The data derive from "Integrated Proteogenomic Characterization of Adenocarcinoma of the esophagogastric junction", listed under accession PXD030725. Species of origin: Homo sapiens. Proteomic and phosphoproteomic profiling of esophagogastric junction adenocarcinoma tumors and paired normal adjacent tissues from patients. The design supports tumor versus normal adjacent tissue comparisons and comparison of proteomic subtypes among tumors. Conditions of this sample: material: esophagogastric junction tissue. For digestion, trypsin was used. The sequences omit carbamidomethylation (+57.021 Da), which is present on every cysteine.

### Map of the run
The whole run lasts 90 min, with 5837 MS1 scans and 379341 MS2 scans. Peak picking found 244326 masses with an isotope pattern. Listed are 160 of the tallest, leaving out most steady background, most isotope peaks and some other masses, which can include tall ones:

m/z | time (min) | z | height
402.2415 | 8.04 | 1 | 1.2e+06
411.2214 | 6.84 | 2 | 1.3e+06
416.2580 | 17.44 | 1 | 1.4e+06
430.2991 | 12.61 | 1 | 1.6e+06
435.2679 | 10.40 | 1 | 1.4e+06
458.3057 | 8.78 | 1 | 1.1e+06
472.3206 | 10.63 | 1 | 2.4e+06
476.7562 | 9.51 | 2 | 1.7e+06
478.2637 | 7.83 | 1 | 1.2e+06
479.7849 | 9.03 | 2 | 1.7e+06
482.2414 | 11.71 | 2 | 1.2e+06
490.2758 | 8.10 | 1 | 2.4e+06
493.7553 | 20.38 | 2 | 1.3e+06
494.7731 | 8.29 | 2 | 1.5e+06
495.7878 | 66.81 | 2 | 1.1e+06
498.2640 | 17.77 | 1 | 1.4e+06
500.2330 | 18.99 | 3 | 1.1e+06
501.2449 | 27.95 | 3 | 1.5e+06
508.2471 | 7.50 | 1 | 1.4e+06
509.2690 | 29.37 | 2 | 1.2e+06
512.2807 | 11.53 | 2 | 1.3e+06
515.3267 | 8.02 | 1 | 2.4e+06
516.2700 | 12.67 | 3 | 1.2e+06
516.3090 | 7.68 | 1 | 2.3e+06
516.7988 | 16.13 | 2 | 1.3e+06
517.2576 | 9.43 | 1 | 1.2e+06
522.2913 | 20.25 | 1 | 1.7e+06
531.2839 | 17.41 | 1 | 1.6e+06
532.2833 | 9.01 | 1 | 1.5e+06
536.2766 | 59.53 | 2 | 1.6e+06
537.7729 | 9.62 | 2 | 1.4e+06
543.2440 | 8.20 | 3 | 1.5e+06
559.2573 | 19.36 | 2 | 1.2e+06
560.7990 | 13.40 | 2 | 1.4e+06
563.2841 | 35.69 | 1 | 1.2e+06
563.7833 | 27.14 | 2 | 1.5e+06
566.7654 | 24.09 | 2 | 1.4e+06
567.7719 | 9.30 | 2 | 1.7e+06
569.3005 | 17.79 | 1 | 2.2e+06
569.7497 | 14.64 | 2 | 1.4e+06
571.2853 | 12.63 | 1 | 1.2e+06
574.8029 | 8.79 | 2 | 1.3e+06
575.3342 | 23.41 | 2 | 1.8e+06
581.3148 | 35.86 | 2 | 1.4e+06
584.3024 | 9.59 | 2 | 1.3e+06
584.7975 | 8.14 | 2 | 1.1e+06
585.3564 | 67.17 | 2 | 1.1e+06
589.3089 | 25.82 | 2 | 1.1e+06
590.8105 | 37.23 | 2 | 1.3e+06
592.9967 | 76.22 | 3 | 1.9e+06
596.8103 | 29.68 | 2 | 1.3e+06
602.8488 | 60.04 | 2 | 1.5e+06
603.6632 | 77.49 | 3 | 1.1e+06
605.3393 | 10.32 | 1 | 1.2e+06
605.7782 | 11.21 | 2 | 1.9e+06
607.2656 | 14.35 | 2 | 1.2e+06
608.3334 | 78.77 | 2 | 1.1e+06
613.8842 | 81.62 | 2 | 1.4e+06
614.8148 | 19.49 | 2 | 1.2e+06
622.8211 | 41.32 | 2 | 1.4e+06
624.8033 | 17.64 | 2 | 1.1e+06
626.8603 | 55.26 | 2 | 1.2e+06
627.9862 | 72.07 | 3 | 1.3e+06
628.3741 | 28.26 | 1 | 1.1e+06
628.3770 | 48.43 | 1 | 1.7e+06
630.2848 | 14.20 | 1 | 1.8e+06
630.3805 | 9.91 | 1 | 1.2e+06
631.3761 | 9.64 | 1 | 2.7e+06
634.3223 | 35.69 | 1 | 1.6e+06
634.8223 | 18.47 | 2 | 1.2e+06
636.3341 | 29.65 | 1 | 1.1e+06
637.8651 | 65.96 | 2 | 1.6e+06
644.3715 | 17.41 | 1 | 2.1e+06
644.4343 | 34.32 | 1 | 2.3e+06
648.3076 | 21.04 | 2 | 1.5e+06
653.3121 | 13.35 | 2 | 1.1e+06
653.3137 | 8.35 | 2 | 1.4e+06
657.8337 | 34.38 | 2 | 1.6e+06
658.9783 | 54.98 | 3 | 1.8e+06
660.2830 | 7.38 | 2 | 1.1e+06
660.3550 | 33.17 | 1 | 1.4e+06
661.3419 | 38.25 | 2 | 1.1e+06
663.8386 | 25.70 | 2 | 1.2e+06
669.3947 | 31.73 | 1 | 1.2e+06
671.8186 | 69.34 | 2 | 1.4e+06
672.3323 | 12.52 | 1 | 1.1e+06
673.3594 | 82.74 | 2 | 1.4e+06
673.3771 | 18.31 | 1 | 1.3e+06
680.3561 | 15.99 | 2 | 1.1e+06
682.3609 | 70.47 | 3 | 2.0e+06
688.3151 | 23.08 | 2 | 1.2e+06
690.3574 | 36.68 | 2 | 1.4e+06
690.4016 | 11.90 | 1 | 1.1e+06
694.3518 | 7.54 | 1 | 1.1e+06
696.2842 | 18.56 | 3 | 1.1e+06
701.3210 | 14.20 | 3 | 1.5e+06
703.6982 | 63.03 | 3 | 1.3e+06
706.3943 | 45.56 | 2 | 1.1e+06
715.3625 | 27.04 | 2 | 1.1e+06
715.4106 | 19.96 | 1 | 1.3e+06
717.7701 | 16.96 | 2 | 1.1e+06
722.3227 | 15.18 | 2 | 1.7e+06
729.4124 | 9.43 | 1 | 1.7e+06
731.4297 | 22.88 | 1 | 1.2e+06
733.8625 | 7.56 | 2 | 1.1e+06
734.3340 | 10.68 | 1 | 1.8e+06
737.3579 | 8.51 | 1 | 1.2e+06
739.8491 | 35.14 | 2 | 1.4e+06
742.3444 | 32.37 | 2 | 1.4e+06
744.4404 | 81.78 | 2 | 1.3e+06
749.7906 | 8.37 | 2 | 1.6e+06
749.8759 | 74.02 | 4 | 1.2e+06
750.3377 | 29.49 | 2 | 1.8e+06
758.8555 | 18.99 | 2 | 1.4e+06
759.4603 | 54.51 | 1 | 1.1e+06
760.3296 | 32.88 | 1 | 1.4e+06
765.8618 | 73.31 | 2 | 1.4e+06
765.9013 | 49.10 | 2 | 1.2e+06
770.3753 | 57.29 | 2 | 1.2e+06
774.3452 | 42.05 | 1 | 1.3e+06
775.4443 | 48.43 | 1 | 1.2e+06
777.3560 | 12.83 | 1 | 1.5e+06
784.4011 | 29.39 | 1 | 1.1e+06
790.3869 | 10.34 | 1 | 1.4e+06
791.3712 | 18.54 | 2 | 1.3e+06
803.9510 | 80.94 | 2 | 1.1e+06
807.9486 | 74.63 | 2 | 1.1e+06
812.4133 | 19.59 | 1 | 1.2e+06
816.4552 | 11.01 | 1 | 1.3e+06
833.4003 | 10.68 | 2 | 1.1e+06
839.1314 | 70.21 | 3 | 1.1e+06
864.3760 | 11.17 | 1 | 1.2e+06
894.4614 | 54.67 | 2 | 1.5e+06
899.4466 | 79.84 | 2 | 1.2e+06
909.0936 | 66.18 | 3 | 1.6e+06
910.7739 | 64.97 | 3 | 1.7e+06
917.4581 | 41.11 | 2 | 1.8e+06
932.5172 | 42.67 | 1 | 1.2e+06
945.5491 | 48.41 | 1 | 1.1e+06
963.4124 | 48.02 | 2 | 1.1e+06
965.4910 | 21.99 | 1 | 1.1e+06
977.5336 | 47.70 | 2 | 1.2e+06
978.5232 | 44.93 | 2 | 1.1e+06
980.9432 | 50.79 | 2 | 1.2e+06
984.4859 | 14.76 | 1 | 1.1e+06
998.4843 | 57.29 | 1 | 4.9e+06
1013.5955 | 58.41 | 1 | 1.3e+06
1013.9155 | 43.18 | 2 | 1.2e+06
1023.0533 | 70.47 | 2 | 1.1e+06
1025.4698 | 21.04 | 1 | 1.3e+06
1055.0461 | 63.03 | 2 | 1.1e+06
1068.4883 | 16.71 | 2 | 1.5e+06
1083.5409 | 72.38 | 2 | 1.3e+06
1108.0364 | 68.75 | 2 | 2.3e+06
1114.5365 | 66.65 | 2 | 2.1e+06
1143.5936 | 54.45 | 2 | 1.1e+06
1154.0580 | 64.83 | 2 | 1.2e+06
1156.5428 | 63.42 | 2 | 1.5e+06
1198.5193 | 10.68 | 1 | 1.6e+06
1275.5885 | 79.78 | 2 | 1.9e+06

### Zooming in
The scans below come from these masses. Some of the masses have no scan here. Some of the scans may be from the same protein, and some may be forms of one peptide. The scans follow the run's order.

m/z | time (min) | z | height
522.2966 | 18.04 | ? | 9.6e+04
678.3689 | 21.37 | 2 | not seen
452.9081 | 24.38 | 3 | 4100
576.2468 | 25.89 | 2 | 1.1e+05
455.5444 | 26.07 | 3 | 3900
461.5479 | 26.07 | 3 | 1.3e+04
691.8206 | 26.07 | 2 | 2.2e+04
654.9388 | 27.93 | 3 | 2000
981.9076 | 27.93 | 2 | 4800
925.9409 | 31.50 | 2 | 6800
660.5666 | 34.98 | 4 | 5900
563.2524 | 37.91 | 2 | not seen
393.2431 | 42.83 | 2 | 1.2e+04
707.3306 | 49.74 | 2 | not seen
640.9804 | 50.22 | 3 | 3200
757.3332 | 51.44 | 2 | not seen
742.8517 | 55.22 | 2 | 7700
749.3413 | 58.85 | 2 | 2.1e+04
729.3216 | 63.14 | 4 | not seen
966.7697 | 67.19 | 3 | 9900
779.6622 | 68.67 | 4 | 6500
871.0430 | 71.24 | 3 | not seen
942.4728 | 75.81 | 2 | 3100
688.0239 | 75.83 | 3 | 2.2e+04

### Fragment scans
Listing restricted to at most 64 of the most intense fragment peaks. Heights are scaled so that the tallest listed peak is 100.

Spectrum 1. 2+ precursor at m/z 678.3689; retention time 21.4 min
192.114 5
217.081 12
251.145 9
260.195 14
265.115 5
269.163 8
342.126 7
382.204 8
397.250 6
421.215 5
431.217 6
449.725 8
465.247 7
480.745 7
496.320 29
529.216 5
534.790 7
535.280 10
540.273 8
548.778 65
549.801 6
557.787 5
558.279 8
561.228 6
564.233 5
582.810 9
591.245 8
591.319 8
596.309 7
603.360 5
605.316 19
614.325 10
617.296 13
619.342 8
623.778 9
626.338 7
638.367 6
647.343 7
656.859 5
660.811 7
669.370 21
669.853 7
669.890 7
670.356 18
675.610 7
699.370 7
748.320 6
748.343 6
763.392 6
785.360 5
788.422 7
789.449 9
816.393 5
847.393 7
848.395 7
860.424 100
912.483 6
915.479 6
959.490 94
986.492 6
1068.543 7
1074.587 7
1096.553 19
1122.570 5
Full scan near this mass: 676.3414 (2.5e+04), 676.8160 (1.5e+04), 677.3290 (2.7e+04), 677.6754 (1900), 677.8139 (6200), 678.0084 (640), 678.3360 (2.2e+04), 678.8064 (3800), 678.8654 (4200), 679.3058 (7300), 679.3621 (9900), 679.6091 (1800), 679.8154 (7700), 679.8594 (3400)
First choice: TYRPLNDVHIK (firm)
Peak labels:
260.195 y2
265.115 b2
397.250 y3
421.215 b3
496.320 y4
540.273 b9-NH3(2+)
548.778 b9(2+)
596.309 b10-H2O(2+)
605.316 b10(2+)
614.325 b5-NH3
619.342 y10-NH3(2+)
669.370 p-H2O(2+)
669.853 p-NH3(2+)
860.424 b7
959.490 b8
1074.587 y9-NH3
1096.553 b9

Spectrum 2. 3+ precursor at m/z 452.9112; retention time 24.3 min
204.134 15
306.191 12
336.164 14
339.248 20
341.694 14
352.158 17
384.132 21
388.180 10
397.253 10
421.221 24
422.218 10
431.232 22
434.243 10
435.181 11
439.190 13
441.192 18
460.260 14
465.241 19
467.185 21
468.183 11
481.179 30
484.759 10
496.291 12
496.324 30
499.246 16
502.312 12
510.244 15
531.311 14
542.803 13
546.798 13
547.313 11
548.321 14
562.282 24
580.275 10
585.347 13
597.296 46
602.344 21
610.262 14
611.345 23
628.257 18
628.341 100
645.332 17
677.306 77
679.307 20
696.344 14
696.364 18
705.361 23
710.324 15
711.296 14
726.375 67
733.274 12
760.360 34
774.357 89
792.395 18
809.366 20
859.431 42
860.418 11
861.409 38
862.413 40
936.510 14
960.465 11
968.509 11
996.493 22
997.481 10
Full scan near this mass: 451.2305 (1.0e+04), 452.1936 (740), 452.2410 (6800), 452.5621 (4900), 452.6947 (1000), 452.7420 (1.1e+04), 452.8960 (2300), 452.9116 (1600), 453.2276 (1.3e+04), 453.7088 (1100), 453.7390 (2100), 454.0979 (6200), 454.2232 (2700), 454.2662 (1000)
Compared with scan 1, the neutral mass is about 0.99 Da heavier. Shared peaks include that scan's b3, y3 and y4. Shifted by that mass: scan 1's b7 to 861.409, b8 to 960.465.
First choice: TYRPLN(+0.98)DVHIK (firm)
Peak labels:
352.158 internal-DVH
397.253 y3
421.221 b3
465.241 internal-DVHI
467.185 internal-N(+0.98)DVH
496.324 y4
597.296 b10-NH3(2+)
611.345 y5
628.341 y10(2+)
726.375 y6
861.409 b7
862.413 b7 M+1
936.510 y8
960.465 b8

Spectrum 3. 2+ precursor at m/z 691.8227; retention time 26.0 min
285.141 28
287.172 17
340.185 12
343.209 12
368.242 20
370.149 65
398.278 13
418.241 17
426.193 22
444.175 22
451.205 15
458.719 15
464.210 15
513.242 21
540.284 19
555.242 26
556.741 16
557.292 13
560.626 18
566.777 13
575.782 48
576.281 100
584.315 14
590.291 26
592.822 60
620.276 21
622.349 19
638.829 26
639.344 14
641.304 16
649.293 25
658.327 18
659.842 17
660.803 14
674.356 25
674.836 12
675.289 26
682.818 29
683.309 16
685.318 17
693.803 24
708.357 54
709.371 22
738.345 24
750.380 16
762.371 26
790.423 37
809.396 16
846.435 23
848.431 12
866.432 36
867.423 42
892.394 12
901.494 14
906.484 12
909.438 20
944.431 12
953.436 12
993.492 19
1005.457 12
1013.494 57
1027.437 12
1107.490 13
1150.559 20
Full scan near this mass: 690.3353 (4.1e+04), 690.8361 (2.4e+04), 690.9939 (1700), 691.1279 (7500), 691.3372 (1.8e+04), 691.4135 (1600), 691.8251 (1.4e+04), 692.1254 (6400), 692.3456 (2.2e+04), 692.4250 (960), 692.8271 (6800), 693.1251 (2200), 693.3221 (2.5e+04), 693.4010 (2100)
First choice: TMHFGTPTAYEK (firm)
Peak labels:
370.149 b3
566.777 y10-H2O(2+)
575.782 y10(2+)
641.304 y11(2+)
675.289 b6
682.818 p-H2O(2+)
683.309 p-NH3(2+)
708.357 y6
809.396 y7
848.431 y8-H2O
866.432 y8
944.431 b9
1013.494 y9
1107.490 b10
1150.559 y10

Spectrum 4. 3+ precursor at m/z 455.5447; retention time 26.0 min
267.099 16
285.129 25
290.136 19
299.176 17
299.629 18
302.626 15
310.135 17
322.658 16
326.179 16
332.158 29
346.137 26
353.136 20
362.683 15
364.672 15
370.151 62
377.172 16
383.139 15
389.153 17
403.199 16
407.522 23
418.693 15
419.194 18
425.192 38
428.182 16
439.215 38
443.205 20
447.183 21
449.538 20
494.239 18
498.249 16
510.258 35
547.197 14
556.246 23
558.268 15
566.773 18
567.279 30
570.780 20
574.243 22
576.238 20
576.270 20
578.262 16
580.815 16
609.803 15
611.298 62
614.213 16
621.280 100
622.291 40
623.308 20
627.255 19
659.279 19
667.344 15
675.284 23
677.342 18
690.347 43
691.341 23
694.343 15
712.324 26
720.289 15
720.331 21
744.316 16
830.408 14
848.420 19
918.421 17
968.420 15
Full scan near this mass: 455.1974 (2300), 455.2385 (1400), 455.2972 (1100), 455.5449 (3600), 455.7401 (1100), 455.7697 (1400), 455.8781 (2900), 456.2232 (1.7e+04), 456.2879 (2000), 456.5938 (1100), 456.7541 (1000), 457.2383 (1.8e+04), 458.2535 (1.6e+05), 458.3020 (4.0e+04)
Compared with scan 3, the neutral mass is about 18.02 Da lighter. Recurring here: scan 3's b3 and b6. Shifted by that mass, divided by the ion's charge: that scan's y6 to 690.347, y8 to 848.420, y10(2+) to 566.773.
First choice: TMHFGTPT(-18.01)AYEK (fair); else TMHFGT(-18.01)PTAYEK (speculative)
Localization is not certain.
Peak labels under the best match:
370.151 b3
403.199 internal-FGTP
419.194 b8-H2O(2+)
439.215 y3
443.205 internal-HFGT
449.538 p-H2O(3+)
498.249 y9(2+)
510.258 y4
558.268 y10-NH3(2+)
566.773 y10(2+)
574.243 b5
576.270 y5-NH3
675.284 b6
690.347 y6
830.408 y8-H2O
848.420 y8

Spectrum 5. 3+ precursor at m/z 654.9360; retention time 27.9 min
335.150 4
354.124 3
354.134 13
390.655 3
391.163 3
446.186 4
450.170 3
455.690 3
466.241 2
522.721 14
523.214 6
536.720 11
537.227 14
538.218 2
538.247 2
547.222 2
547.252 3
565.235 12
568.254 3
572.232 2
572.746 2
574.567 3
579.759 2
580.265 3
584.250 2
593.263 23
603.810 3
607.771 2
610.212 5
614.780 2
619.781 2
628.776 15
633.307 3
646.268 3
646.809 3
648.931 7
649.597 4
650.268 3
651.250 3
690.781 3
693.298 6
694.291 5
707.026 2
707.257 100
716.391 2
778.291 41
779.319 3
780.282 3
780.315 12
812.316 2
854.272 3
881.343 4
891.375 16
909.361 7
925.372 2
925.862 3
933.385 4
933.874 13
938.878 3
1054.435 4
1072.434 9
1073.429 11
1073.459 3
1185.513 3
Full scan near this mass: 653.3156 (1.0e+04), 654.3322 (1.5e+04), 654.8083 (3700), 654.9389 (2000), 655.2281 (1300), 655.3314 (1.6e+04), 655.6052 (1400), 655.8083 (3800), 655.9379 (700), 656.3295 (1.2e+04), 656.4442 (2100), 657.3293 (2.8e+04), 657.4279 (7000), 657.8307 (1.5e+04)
First choice: PSGDAHQSEYIAPCDCR (firm)
Peak labels:
335.150 y2
354.134 y5(2+)
446.186 y7(2+)
450.170 y3
536.720 b10(2+)
547.222 b6-H2O
565.235 b6
574.567 y14(3+)
584.250 b11-H2O(2+)
593.263 b11(2+)
610.212 y4
619.781 b12-H2O(2+)
628.776 b12(2+)
648.931 p-H2O(3+)
690.781 y11-H2O(2+)
693.298 b7
707.257 y5
778.291 y6
780.315 b8
881.343 y15-NH3(2+)
891.375 y7
909.361 b9
933.385 y16(2+)
1054.435 y8
1072.434 b10
1073.429 b10 M+1
1185.513 b11

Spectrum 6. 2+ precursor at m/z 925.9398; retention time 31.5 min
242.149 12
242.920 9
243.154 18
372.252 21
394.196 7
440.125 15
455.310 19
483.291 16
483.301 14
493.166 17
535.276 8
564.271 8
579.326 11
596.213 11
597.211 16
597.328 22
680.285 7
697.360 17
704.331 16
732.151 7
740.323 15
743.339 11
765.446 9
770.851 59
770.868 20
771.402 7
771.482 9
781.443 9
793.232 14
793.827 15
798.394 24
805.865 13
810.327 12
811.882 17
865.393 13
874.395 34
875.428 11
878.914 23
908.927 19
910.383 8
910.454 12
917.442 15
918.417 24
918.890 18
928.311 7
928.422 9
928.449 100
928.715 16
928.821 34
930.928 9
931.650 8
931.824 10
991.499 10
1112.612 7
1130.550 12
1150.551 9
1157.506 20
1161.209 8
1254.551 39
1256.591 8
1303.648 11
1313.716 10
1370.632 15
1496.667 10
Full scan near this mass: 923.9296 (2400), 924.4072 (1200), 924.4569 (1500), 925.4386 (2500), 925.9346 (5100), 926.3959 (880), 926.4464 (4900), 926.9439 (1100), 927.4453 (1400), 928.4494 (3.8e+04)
First choice: LQLQNPPAIHGSGSGSCQ (good)
Peak labels:
242.149 b2
483.291 b4
579.326 b5-H2O
597.328 b5
740.323 y15-NH3(2+)
917.442 p-NH3(2+)
1112.612 b10
1157.506 y12
1254.551 y13
1313.716 b13
1496.667 y15

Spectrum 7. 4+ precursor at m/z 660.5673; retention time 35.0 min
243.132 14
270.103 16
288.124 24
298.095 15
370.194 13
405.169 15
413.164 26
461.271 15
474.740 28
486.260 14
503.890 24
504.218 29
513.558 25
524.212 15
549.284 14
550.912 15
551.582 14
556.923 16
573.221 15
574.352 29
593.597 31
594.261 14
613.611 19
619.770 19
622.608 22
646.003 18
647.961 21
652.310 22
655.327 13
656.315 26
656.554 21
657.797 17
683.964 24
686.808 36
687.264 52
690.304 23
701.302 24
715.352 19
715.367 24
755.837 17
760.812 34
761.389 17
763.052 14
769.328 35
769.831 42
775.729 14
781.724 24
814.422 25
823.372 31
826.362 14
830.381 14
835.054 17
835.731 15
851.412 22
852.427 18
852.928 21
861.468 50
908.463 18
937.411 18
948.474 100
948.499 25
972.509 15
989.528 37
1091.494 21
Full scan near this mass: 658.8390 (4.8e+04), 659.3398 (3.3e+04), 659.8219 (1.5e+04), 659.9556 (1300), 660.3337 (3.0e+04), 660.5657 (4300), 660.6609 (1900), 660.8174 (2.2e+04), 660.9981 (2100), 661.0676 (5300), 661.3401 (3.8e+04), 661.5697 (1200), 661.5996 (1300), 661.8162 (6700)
First choice: HCGFANHIHYYHLQSAELLNSK (firm)
Peak labels:
270.103 a2
298.095 b2
461.271 y4
486.260 y9-H2O(2+)
550.912 b13(3+)
573.221 b5
574.352 y5
593.597 b14(3+)
622.608 b15(3+)
656.315 p-NH3(4+)
687.264 b6
760.812 b12-NH3(2+)
769.328 b12(2+)
769.831 b12(2+) M+1
861.468 y8
908.463 y15(2+)
937.411 b8
972.509 y9-NH3
989.528 y9

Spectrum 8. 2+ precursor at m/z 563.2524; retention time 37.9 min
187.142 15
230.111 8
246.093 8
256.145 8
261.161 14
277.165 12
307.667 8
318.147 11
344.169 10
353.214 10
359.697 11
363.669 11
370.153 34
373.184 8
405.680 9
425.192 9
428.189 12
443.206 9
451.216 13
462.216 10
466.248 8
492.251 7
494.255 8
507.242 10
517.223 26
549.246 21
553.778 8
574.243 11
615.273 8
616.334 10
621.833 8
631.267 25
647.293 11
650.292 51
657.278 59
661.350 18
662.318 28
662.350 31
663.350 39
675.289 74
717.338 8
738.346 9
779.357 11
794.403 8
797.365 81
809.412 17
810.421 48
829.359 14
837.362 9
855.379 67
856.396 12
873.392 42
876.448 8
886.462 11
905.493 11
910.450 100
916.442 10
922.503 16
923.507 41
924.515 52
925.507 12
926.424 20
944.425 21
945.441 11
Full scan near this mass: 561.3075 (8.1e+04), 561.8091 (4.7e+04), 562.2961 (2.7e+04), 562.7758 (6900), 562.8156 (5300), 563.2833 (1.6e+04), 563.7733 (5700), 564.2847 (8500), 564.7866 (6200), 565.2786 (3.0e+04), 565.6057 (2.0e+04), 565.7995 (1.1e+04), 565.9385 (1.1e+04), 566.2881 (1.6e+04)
Compared with scan 3, the neutral mass is about 257.14 Da lighter. Recurring here: scan 3's b3, b6 and b9. Shifted by that mass: scan 3's y6 to 451.216 (y4 here).
First choice: TMHFGTPTAY (firm)
Peak labels:
370.153 b3
428.189 b8-H2O(2+)
451.216 y4
517.223 b4
574.243 b5
647.293 a6
657.278 b6-H2O
675.289 b6
738.346 y7-H2O
855.379 b8-H2O
873.392 b8
926.424 b9-H2O
944.425 b9

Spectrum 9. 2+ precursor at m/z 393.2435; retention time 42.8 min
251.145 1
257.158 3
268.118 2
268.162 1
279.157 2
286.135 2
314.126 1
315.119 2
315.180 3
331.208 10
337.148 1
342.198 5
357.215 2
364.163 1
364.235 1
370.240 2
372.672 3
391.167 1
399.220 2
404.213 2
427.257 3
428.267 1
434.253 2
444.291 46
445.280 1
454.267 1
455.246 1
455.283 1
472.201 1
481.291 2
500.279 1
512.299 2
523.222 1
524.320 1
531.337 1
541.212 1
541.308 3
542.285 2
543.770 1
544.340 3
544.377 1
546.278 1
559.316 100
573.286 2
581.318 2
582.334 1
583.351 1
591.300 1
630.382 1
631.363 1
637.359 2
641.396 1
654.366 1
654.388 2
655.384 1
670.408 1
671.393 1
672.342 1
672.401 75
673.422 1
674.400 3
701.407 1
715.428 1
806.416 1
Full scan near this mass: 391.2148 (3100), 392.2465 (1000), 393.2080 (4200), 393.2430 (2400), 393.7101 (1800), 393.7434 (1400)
First choice: none found

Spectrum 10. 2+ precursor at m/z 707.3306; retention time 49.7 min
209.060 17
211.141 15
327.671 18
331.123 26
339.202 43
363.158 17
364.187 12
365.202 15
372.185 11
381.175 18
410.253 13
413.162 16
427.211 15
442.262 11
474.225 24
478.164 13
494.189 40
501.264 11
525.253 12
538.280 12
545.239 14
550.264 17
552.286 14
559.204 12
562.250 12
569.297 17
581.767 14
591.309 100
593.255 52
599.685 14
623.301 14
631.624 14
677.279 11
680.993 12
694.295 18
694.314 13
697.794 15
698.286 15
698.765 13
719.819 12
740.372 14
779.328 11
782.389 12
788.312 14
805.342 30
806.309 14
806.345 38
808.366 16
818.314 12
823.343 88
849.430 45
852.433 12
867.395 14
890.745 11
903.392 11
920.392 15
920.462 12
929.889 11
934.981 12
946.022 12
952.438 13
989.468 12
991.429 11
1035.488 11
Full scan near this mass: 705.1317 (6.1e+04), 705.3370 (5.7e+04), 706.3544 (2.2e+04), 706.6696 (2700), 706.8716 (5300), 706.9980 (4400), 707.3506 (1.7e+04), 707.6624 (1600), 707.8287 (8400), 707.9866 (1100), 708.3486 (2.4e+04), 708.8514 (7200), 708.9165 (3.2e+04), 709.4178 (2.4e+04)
First choice: NSEYVTEPIQAY (firm)
Peak labels:
331.123 b3
339.202 internal-PIQ
364.187 internal-YVT
381.175 y3
494.189 b4
591.309 y5
593.255 b5
677.279 b6-NH3
694.295 b6
805.342 b7-H2O
806.309 b7-NH3
823.343 b7
920.392 b8
920.462 y8

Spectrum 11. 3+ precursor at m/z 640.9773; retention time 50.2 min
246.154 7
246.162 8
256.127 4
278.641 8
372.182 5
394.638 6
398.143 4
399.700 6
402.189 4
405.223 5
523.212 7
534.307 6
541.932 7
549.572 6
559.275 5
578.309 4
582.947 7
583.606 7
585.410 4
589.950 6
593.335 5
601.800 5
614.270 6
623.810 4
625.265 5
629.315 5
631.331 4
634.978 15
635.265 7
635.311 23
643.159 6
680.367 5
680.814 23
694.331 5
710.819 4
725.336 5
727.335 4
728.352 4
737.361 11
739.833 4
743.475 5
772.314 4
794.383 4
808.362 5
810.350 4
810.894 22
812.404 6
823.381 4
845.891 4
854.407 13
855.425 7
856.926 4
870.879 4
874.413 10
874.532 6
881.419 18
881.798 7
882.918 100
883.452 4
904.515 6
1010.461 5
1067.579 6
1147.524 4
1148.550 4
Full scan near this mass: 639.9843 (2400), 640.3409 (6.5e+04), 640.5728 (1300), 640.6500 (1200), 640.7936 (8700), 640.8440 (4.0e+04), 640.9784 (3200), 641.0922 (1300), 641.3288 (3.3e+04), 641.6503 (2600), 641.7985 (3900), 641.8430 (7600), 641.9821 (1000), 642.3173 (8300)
First choice: GVGSFLNVHEGPCGISYK (firm)
Peak labels:
623.810 y11(2+)
634.978 p-H2O(3+)
635.311 p-NH3(3+)
680.814 y12(2+)
727.335 y6
728.352 y13-H2O(2+)
737.361 y13(2+)
810.894 y14(2+)
845.891 y15-NH3(2+)
854.407 y15(2+)
874.413 y16-NH3(2+)
881.419 y8
882.918 y16(2+)
1010.461 y9
1147.524 y10

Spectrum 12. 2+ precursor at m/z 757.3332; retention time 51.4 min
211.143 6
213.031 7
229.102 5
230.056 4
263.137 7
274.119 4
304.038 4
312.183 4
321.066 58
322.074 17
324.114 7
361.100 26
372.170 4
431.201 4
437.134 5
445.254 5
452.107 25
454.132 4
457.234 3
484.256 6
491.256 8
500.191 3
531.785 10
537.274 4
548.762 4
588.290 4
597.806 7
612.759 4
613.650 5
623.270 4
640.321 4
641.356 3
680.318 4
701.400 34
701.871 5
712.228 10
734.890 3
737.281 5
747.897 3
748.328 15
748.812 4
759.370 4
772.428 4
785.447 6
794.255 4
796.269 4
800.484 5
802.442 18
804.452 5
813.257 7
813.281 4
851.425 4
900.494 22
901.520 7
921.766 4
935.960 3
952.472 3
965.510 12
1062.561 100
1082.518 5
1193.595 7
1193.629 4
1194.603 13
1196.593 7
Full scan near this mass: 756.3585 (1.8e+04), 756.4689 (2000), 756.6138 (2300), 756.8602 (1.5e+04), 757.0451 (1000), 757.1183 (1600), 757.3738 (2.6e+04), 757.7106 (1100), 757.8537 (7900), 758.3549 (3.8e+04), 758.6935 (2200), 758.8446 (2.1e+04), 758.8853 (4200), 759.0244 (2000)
First choice: CCMPYTPICIAK (firm)
Peak labels:
211.143 internal-PI
229.102 internal-MP
274.119 internal-IC
321.066 b2
452.107 b3
484.256 internal-PICI
491.256 y4
531.785 y9(2+)
588.290 y10-H2O(2+)
701.400 y6
712.228 b5
748.328 p-H2O(2+)
748.812 p-NH3(2+)
802.442 y7
813.281 b6
965.510 y8
1062.561 y9
1193.595 y10

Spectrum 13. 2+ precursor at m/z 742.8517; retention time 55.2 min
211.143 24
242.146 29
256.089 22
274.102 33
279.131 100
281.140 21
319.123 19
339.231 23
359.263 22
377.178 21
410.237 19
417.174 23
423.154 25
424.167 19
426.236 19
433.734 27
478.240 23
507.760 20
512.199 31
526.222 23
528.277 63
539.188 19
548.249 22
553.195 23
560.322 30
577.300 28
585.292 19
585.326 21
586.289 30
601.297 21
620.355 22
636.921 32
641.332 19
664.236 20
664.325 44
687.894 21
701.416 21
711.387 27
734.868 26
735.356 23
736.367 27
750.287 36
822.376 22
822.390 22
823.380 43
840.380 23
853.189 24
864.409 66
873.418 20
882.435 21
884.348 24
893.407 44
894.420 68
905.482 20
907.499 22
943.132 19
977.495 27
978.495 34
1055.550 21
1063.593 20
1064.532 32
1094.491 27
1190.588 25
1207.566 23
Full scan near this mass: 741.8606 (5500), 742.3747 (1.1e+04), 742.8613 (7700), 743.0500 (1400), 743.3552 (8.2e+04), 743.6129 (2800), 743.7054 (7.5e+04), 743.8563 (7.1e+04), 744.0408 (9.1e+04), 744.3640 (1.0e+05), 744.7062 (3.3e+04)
First choice: ASDFSLEASVAEMK (firm)
Peak labels:
256.089 b3-H2O
274.102 b3
478.240 y4
577.300 y5
664.325 y6
864.409 y8
977.495 y9
978.495 y9 M+1
1064.532 y10
1207.566 b12

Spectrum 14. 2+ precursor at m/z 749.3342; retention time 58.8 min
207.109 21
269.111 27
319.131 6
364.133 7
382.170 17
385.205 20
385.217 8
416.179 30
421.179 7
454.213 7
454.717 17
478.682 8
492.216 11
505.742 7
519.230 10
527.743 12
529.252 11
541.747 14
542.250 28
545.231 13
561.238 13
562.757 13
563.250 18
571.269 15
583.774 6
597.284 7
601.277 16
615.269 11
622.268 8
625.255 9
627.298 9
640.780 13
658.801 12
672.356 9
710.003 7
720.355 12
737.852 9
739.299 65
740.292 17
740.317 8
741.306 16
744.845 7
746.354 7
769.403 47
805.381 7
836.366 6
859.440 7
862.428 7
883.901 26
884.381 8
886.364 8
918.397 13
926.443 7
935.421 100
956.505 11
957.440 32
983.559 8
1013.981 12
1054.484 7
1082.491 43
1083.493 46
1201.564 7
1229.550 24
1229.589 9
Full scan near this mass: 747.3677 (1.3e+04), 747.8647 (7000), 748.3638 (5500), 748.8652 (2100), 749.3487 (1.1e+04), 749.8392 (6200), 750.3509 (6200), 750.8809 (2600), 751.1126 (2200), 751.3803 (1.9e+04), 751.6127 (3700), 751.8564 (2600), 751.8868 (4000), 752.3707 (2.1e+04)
First choice: GSDVEHNPVFFSY (firm)
Peak labels:
269.111 y2
416.179 y3
505.742 y8(2+)
541.747 b10(2+)
545.231 y4-H2O
563.250 y4
625.255 b6
658.801 b12(2+)
739.299 b7
740.317 p-H2O(2+)
836.366 b8
918.397 b9-NH3
935.421 b9
1082.491 b10
1083.493 b10 M+1
1201.564 a11
1229.550 b11

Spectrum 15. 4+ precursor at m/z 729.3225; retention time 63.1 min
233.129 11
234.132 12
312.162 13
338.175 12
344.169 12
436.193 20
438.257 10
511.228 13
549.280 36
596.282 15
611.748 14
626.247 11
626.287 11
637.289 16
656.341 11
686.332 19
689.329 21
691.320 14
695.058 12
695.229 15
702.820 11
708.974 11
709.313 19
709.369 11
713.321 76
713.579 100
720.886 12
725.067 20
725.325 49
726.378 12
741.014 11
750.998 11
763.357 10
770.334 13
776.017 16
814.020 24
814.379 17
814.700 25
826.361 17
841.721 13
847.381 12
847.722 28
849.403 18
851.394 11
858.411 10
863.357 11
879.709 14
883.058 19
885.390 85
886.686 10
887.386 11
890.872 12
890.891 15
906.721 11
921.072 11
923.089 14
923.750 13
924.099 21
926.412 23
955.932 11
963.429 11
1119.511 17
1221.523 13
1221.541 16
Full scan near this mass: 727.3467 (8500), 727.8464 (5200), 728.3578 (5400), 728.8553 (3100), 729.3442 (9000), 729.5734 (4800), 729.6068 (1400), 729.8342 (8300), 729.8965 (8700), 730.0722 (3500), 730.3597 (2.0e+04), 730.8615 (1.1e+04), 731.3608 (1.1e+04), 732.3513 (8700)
First choice: M(+15.99)IDVDSLTDKECDWLNNYHLTCR (firm)
Peak labels:
233.129 a2
436.193 y3
549.280 y4
686.332 y5
708.974 y16(3+)
709.313 y16(3+) M+1
713.321 p-CH4SO(4+)
725.067 p-NH3(4+)
814.020 y19(3+)
826.361 y12(2+)
849.403 y6
885.390 y21(3+)
890.872 y13(2+)
923.089 y22(3+)
963.429 y7
1119.511 y17(2+)

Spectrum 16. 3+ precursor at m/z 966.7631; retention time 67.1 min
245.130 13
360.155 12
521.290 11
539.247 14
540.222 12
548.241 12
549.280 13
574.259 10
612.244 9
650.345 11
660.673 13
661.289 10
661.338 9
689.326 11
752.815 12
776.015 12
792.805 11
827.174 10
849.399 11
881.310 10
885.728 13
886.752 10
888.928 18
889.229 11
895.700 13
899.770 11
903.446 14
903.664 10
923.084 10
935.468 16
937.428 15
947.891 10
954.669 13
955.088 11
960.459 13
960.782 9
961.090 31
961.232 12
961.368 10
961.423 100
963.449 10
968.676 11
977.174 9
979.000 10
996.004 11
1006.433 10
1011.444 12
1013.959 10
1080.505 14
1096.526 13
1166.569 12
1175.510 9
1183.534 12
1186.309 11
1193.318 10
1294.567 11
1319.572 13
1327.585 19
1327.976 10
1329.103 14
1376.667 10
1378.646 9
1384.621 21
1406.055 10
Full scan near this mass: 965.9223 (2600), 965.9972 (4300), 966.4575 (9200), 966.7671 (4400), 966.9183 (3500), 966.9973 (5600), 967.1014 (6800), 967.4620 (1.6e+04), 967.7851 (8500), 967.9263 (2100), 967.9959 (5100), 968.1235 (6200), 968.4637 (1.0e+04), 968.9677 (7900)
Relative to scan 15, this peptide measures about 15.99 Da lighter. The peaks in common include scan 15's y4, y6, y7 and y22(3+).
First choice: MIDVDSLTDKECDWLNNYHLTCR (good)
Peak labels:
245.130 b2
360.155 b3
539.247 y8(2+)
549.280 y4
574.259 b5
661.289 b6
752.815 b13-H2O(2+)
849.399 y6
923.084 y22(3+)
960.782 p-H2O(3+)
961.090 p-NH3(3+)
961.423 p-NH3(3+) M+1
963.449 y7
1175.510 b19(2+)
1327.585 y21(2+)
1376.667 y10

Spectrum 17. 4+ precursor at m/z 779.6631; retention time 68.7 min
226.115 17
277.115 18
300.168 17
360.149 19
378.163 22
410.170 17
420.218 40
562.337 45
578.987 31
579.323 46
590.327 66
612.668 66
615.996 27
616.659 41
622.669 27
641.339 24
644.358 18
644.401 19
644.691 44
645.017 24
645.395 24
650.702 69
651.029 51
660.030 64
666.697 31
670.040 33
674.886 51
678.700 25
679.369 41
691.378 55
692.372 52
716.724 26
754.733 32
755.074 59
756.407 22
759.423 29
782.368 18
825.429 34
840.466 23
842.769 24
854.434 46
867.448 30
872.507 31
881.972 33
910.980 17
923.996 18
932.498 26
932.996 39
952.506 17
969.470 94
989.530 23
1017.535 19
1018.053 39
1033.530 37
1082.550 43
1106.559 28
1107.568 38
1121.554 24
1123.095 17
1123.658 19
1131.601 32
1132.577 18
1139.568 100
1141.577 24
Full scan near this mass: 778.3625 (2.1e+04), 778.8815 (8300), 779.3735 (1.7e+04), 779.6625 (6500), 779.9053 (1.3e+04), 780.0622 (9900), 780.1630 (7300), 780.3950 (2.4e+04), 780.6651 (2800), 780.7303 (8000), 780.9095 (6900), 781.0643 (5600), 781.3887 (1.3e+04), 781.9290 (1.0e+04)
First choice: IWTDRPERPCKPLLTLGLDYTGISWK (good)
Peak labels:
300.168 b2
420.218 y3
590.327 y5
678.700 b17(3+)
691.378 y6
754.733 b19(3+)
755.074 b19(3+) M+1
825.429 b13(2+)
842.769 b21(3+)
854.434 y7
881.972 b14(2+)
923.996 b15-NH3(2+)
932.498 b15(2+)
932.996 b15(2+) M+1
969.470 y8
1017.535 b17(2+)
1082.550 y9
1121.554 y10-H2O
1123.095 b19-NH3(2+)
1131.601 b19(2+)
1139.568 y10

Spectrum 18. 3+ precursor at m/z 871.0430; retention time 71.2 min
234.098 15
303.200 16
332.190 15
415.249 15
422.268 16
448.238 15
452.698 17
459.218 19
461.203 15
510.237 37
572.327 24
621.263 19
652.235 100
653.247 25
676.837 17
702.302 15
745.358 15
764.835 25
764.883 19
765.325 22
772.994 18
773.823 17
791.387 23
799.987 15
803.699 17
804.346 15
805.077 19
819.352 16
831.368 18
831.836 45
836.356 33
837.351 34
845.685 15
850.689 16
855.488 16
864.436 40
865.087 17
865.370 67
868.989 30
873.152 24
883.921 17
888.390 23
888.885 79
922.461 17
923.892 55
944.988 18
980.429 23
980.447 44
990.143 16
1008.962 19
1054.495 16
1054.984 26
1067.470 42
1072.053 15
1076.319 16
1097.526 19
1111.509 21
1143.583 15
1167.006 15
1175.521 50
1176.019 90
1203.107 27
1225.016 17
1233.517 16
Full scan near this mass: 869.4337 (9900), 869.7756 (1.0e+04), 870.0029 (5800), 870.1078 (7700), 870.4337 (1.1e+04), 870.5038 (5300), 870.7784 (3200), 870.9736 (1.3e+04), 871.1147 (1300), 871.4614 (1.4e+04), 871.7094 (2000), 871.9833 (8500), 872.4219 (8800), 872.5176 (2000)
First choice: TCENFLALCASNYYN(+0.98)GCIFHR (good)
Peak labels:
572.327 y4
652.235 b5
765.325 b6
831.836 y13(2+)
836.356 b7
865.370 p-NH3(3+)
888.390 y14(2+)
923.892 y15(2+)
980.447 y16(2+)
1067.470 y8
1167.006 y19-NH3(2+)
1175.521 y19(2+)
1176.019 y19(2+) M+1

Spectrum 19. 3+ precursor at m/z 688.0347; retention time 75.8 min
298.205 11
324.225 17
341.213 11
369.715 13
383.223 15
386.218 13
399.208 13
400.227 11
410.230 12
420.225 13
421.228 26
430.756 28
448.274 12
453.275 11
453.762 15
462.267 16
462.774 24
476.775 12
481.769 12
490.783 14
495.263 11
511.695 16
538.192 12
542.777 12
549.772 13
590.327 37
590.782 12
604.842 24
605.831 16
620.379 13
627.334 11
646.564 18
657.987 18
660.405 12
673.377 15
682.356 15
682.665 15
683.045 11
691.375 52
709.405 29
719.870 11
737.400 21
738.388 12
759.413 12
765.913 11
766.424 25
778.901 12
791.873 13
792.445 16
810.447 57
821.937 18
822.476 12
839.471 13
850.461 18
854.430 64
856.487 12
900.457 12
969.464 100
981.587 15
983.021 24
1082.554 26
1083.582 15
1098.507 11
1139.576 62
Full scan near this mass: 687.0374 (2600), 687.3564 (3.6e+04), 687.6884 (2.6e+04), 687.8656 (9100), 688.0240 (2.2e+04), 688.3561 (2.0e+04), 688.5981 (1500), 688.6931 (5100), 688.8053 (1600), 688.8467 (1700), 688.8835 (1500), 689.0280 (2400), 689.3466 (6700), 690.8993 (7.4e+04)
Against scan 17, the neutral mass is about 1053.54 Da lighter. The peaks in common include scan 17's y3, y5, y6, y7, y8, y9 and y10. Shifted by that mass, divided by the ion's charge: that scan's b19(2+) to 604.842 (b11(2+) here).
First choice: PCKPLLTLGLDYTGISWK (firm)
Peak labels:
324.225 internal-PLL
420.225 y3
453.275 b8-H2O(2+)
453.762 b8-NH3(2+)
462.267 b8(2+)
481.769 b9-H2O(2+)
490.783 b9(2+)
590.327 y5
604.842 b11(2+)
673.377 y6-H2O
682.356 p-NH3(3+)
691.375 y6
709.405 b6
792.445 b7-H2O
810.447 b7
821.937 b15(2+)
854.430 y7
969.464 y8
983.021 y17(2+)
1082.554 y9
1139.576 y10

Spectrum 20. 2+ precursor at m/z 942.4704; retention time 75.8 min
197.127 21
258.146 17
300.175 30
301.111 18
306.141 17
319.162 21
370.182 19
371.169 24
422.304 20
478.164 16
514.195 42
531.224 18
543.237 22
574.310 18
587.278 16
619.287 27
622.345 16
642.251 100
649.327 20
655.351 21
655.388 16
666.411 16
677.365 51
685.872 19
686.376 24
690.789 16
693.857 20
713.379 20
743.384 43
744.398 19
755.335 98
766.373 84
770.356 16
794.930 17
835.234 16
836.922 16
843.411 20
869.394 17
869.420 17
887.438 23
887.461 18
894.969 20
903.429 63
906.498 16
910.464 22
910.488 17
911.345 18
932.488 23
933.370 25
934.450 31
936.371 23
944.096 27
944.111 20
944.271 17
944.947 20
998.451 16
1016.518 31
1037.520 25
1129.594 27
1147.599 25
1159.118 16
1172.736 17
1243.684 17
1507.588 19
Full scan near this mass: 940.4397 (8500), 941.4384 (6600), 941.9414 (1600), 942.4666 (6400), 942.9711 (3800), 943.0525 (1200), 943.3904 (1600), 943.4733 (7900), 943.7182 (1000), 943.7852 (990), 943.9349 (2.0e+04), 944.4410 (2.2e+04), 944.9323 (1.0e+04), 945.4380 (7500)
First choice: (-17.03)-QTWDQLLLHYQQEAK (firm)
Peak labels:
371.169 a3
514.195 b4
642.251 b5
677.365 y11-NH3(2+)
685.872 y11(2+)
686.376 y11(2+) M+1
743.384 y12(2+)
755.335 b6
766.373 y6
869.420 b14(2+)
903.429 y7
1016.518 y8
1129.594 y9

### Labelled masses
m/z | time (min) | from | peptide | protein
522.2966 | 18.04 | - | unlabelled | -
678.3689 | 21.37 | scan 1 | TYRPLNDVHIK | PPIL3
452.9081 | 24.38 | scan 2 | TYRPLN(+0.98)DVHIK | PPIL3
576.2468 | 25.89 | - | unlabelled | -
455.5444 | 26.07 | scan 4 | TMHFGTPT(-18.01)AYEK (uncertain) | XPNPEP1, if the peptide is right
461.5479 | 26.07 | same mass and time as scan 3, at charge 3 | TMHFGTPTAYEK | XPNPEP1
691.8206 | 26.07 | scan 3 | TMHFGTPTAYEK | XPNPEP1
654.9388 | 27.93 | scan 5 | PSGDAHQSEYIAPCDCR | XPNPEP1
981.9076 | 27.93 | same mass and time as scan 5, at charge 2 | PSGDAHQSEYIAPCDCR | XPNPEP1
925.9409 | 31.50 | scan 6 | LQLQNPPAIHGSGSGSCQ | DSN1
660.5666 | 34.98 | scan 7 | HCGFANHIHYYHLQSAELLNSK | BAIAP2L1
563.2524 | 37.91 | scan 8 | TMHFGTPTAY | XPNPEP1
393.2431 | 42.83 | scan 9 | unlabelled | -
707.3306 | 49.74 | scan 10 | NSEYVTEPIQAY | XPNPEP1
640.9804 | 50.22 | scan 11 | GVGSFLNVHEGPCGISYK | XPNPEP1
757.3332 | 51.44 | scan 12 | CCMPYTPICIAK | XPNPEP1
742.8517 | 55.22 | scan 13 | ASDFSLEASVAEMK | DSN1
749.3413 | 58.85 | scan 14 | GSDVEHNPVFFSY | XPNPEP1
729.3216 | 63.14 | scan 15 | M(+15.99)IDVDSLTDKECDWLNNYHLTCR | XPNPEP1
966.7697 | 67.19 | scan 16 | MIDVDSLTDKECDWLNNYHLTCR | XPNPEP1
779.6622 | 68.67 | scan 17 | IWTDRPERPCKPLLTLGLDYTGISWK | XPNPEP1
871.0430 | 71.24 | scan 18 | TCENFLALCASNYYN(+0.98)GCIFHR | PPIL3
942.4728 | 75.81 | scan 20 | (-17.03)-QTWDQLLLHYQQEAK | DSN1
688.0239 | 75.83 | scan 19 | PCKPLLTLGLDYTGISWK | XPNPEP1

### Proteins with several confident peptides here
- Scans 1, 2 and 18: 2 peptides of Peptidyl-prolyl cis-trans isomerase-like 3 (PPIL3, Q9H2H8). These scans cover residues 24-44 and 140-150 of its 161 residues.
- Scans 3, 5, 8, 10, 11, 12, 14, 15, 16, 17 and 19: 10 peptides of Xaa-Pro aminopeptidase 1 (XPNPEP1, Q9NQW7). These scans cover residues 19-30, 33-49, 154-179, 213-225, 308-319, 430-441, 490-507 and 571-593 of its 623 residues. Scan 4 may belong here too.
- Scans 6, 13 and 20: 3 peptides of Kinetochore-associated protein DSN1 homolog (DSN1, Q9H410). These scans cover residues 199-212, 223-237 and 339-356 of its 356 residues.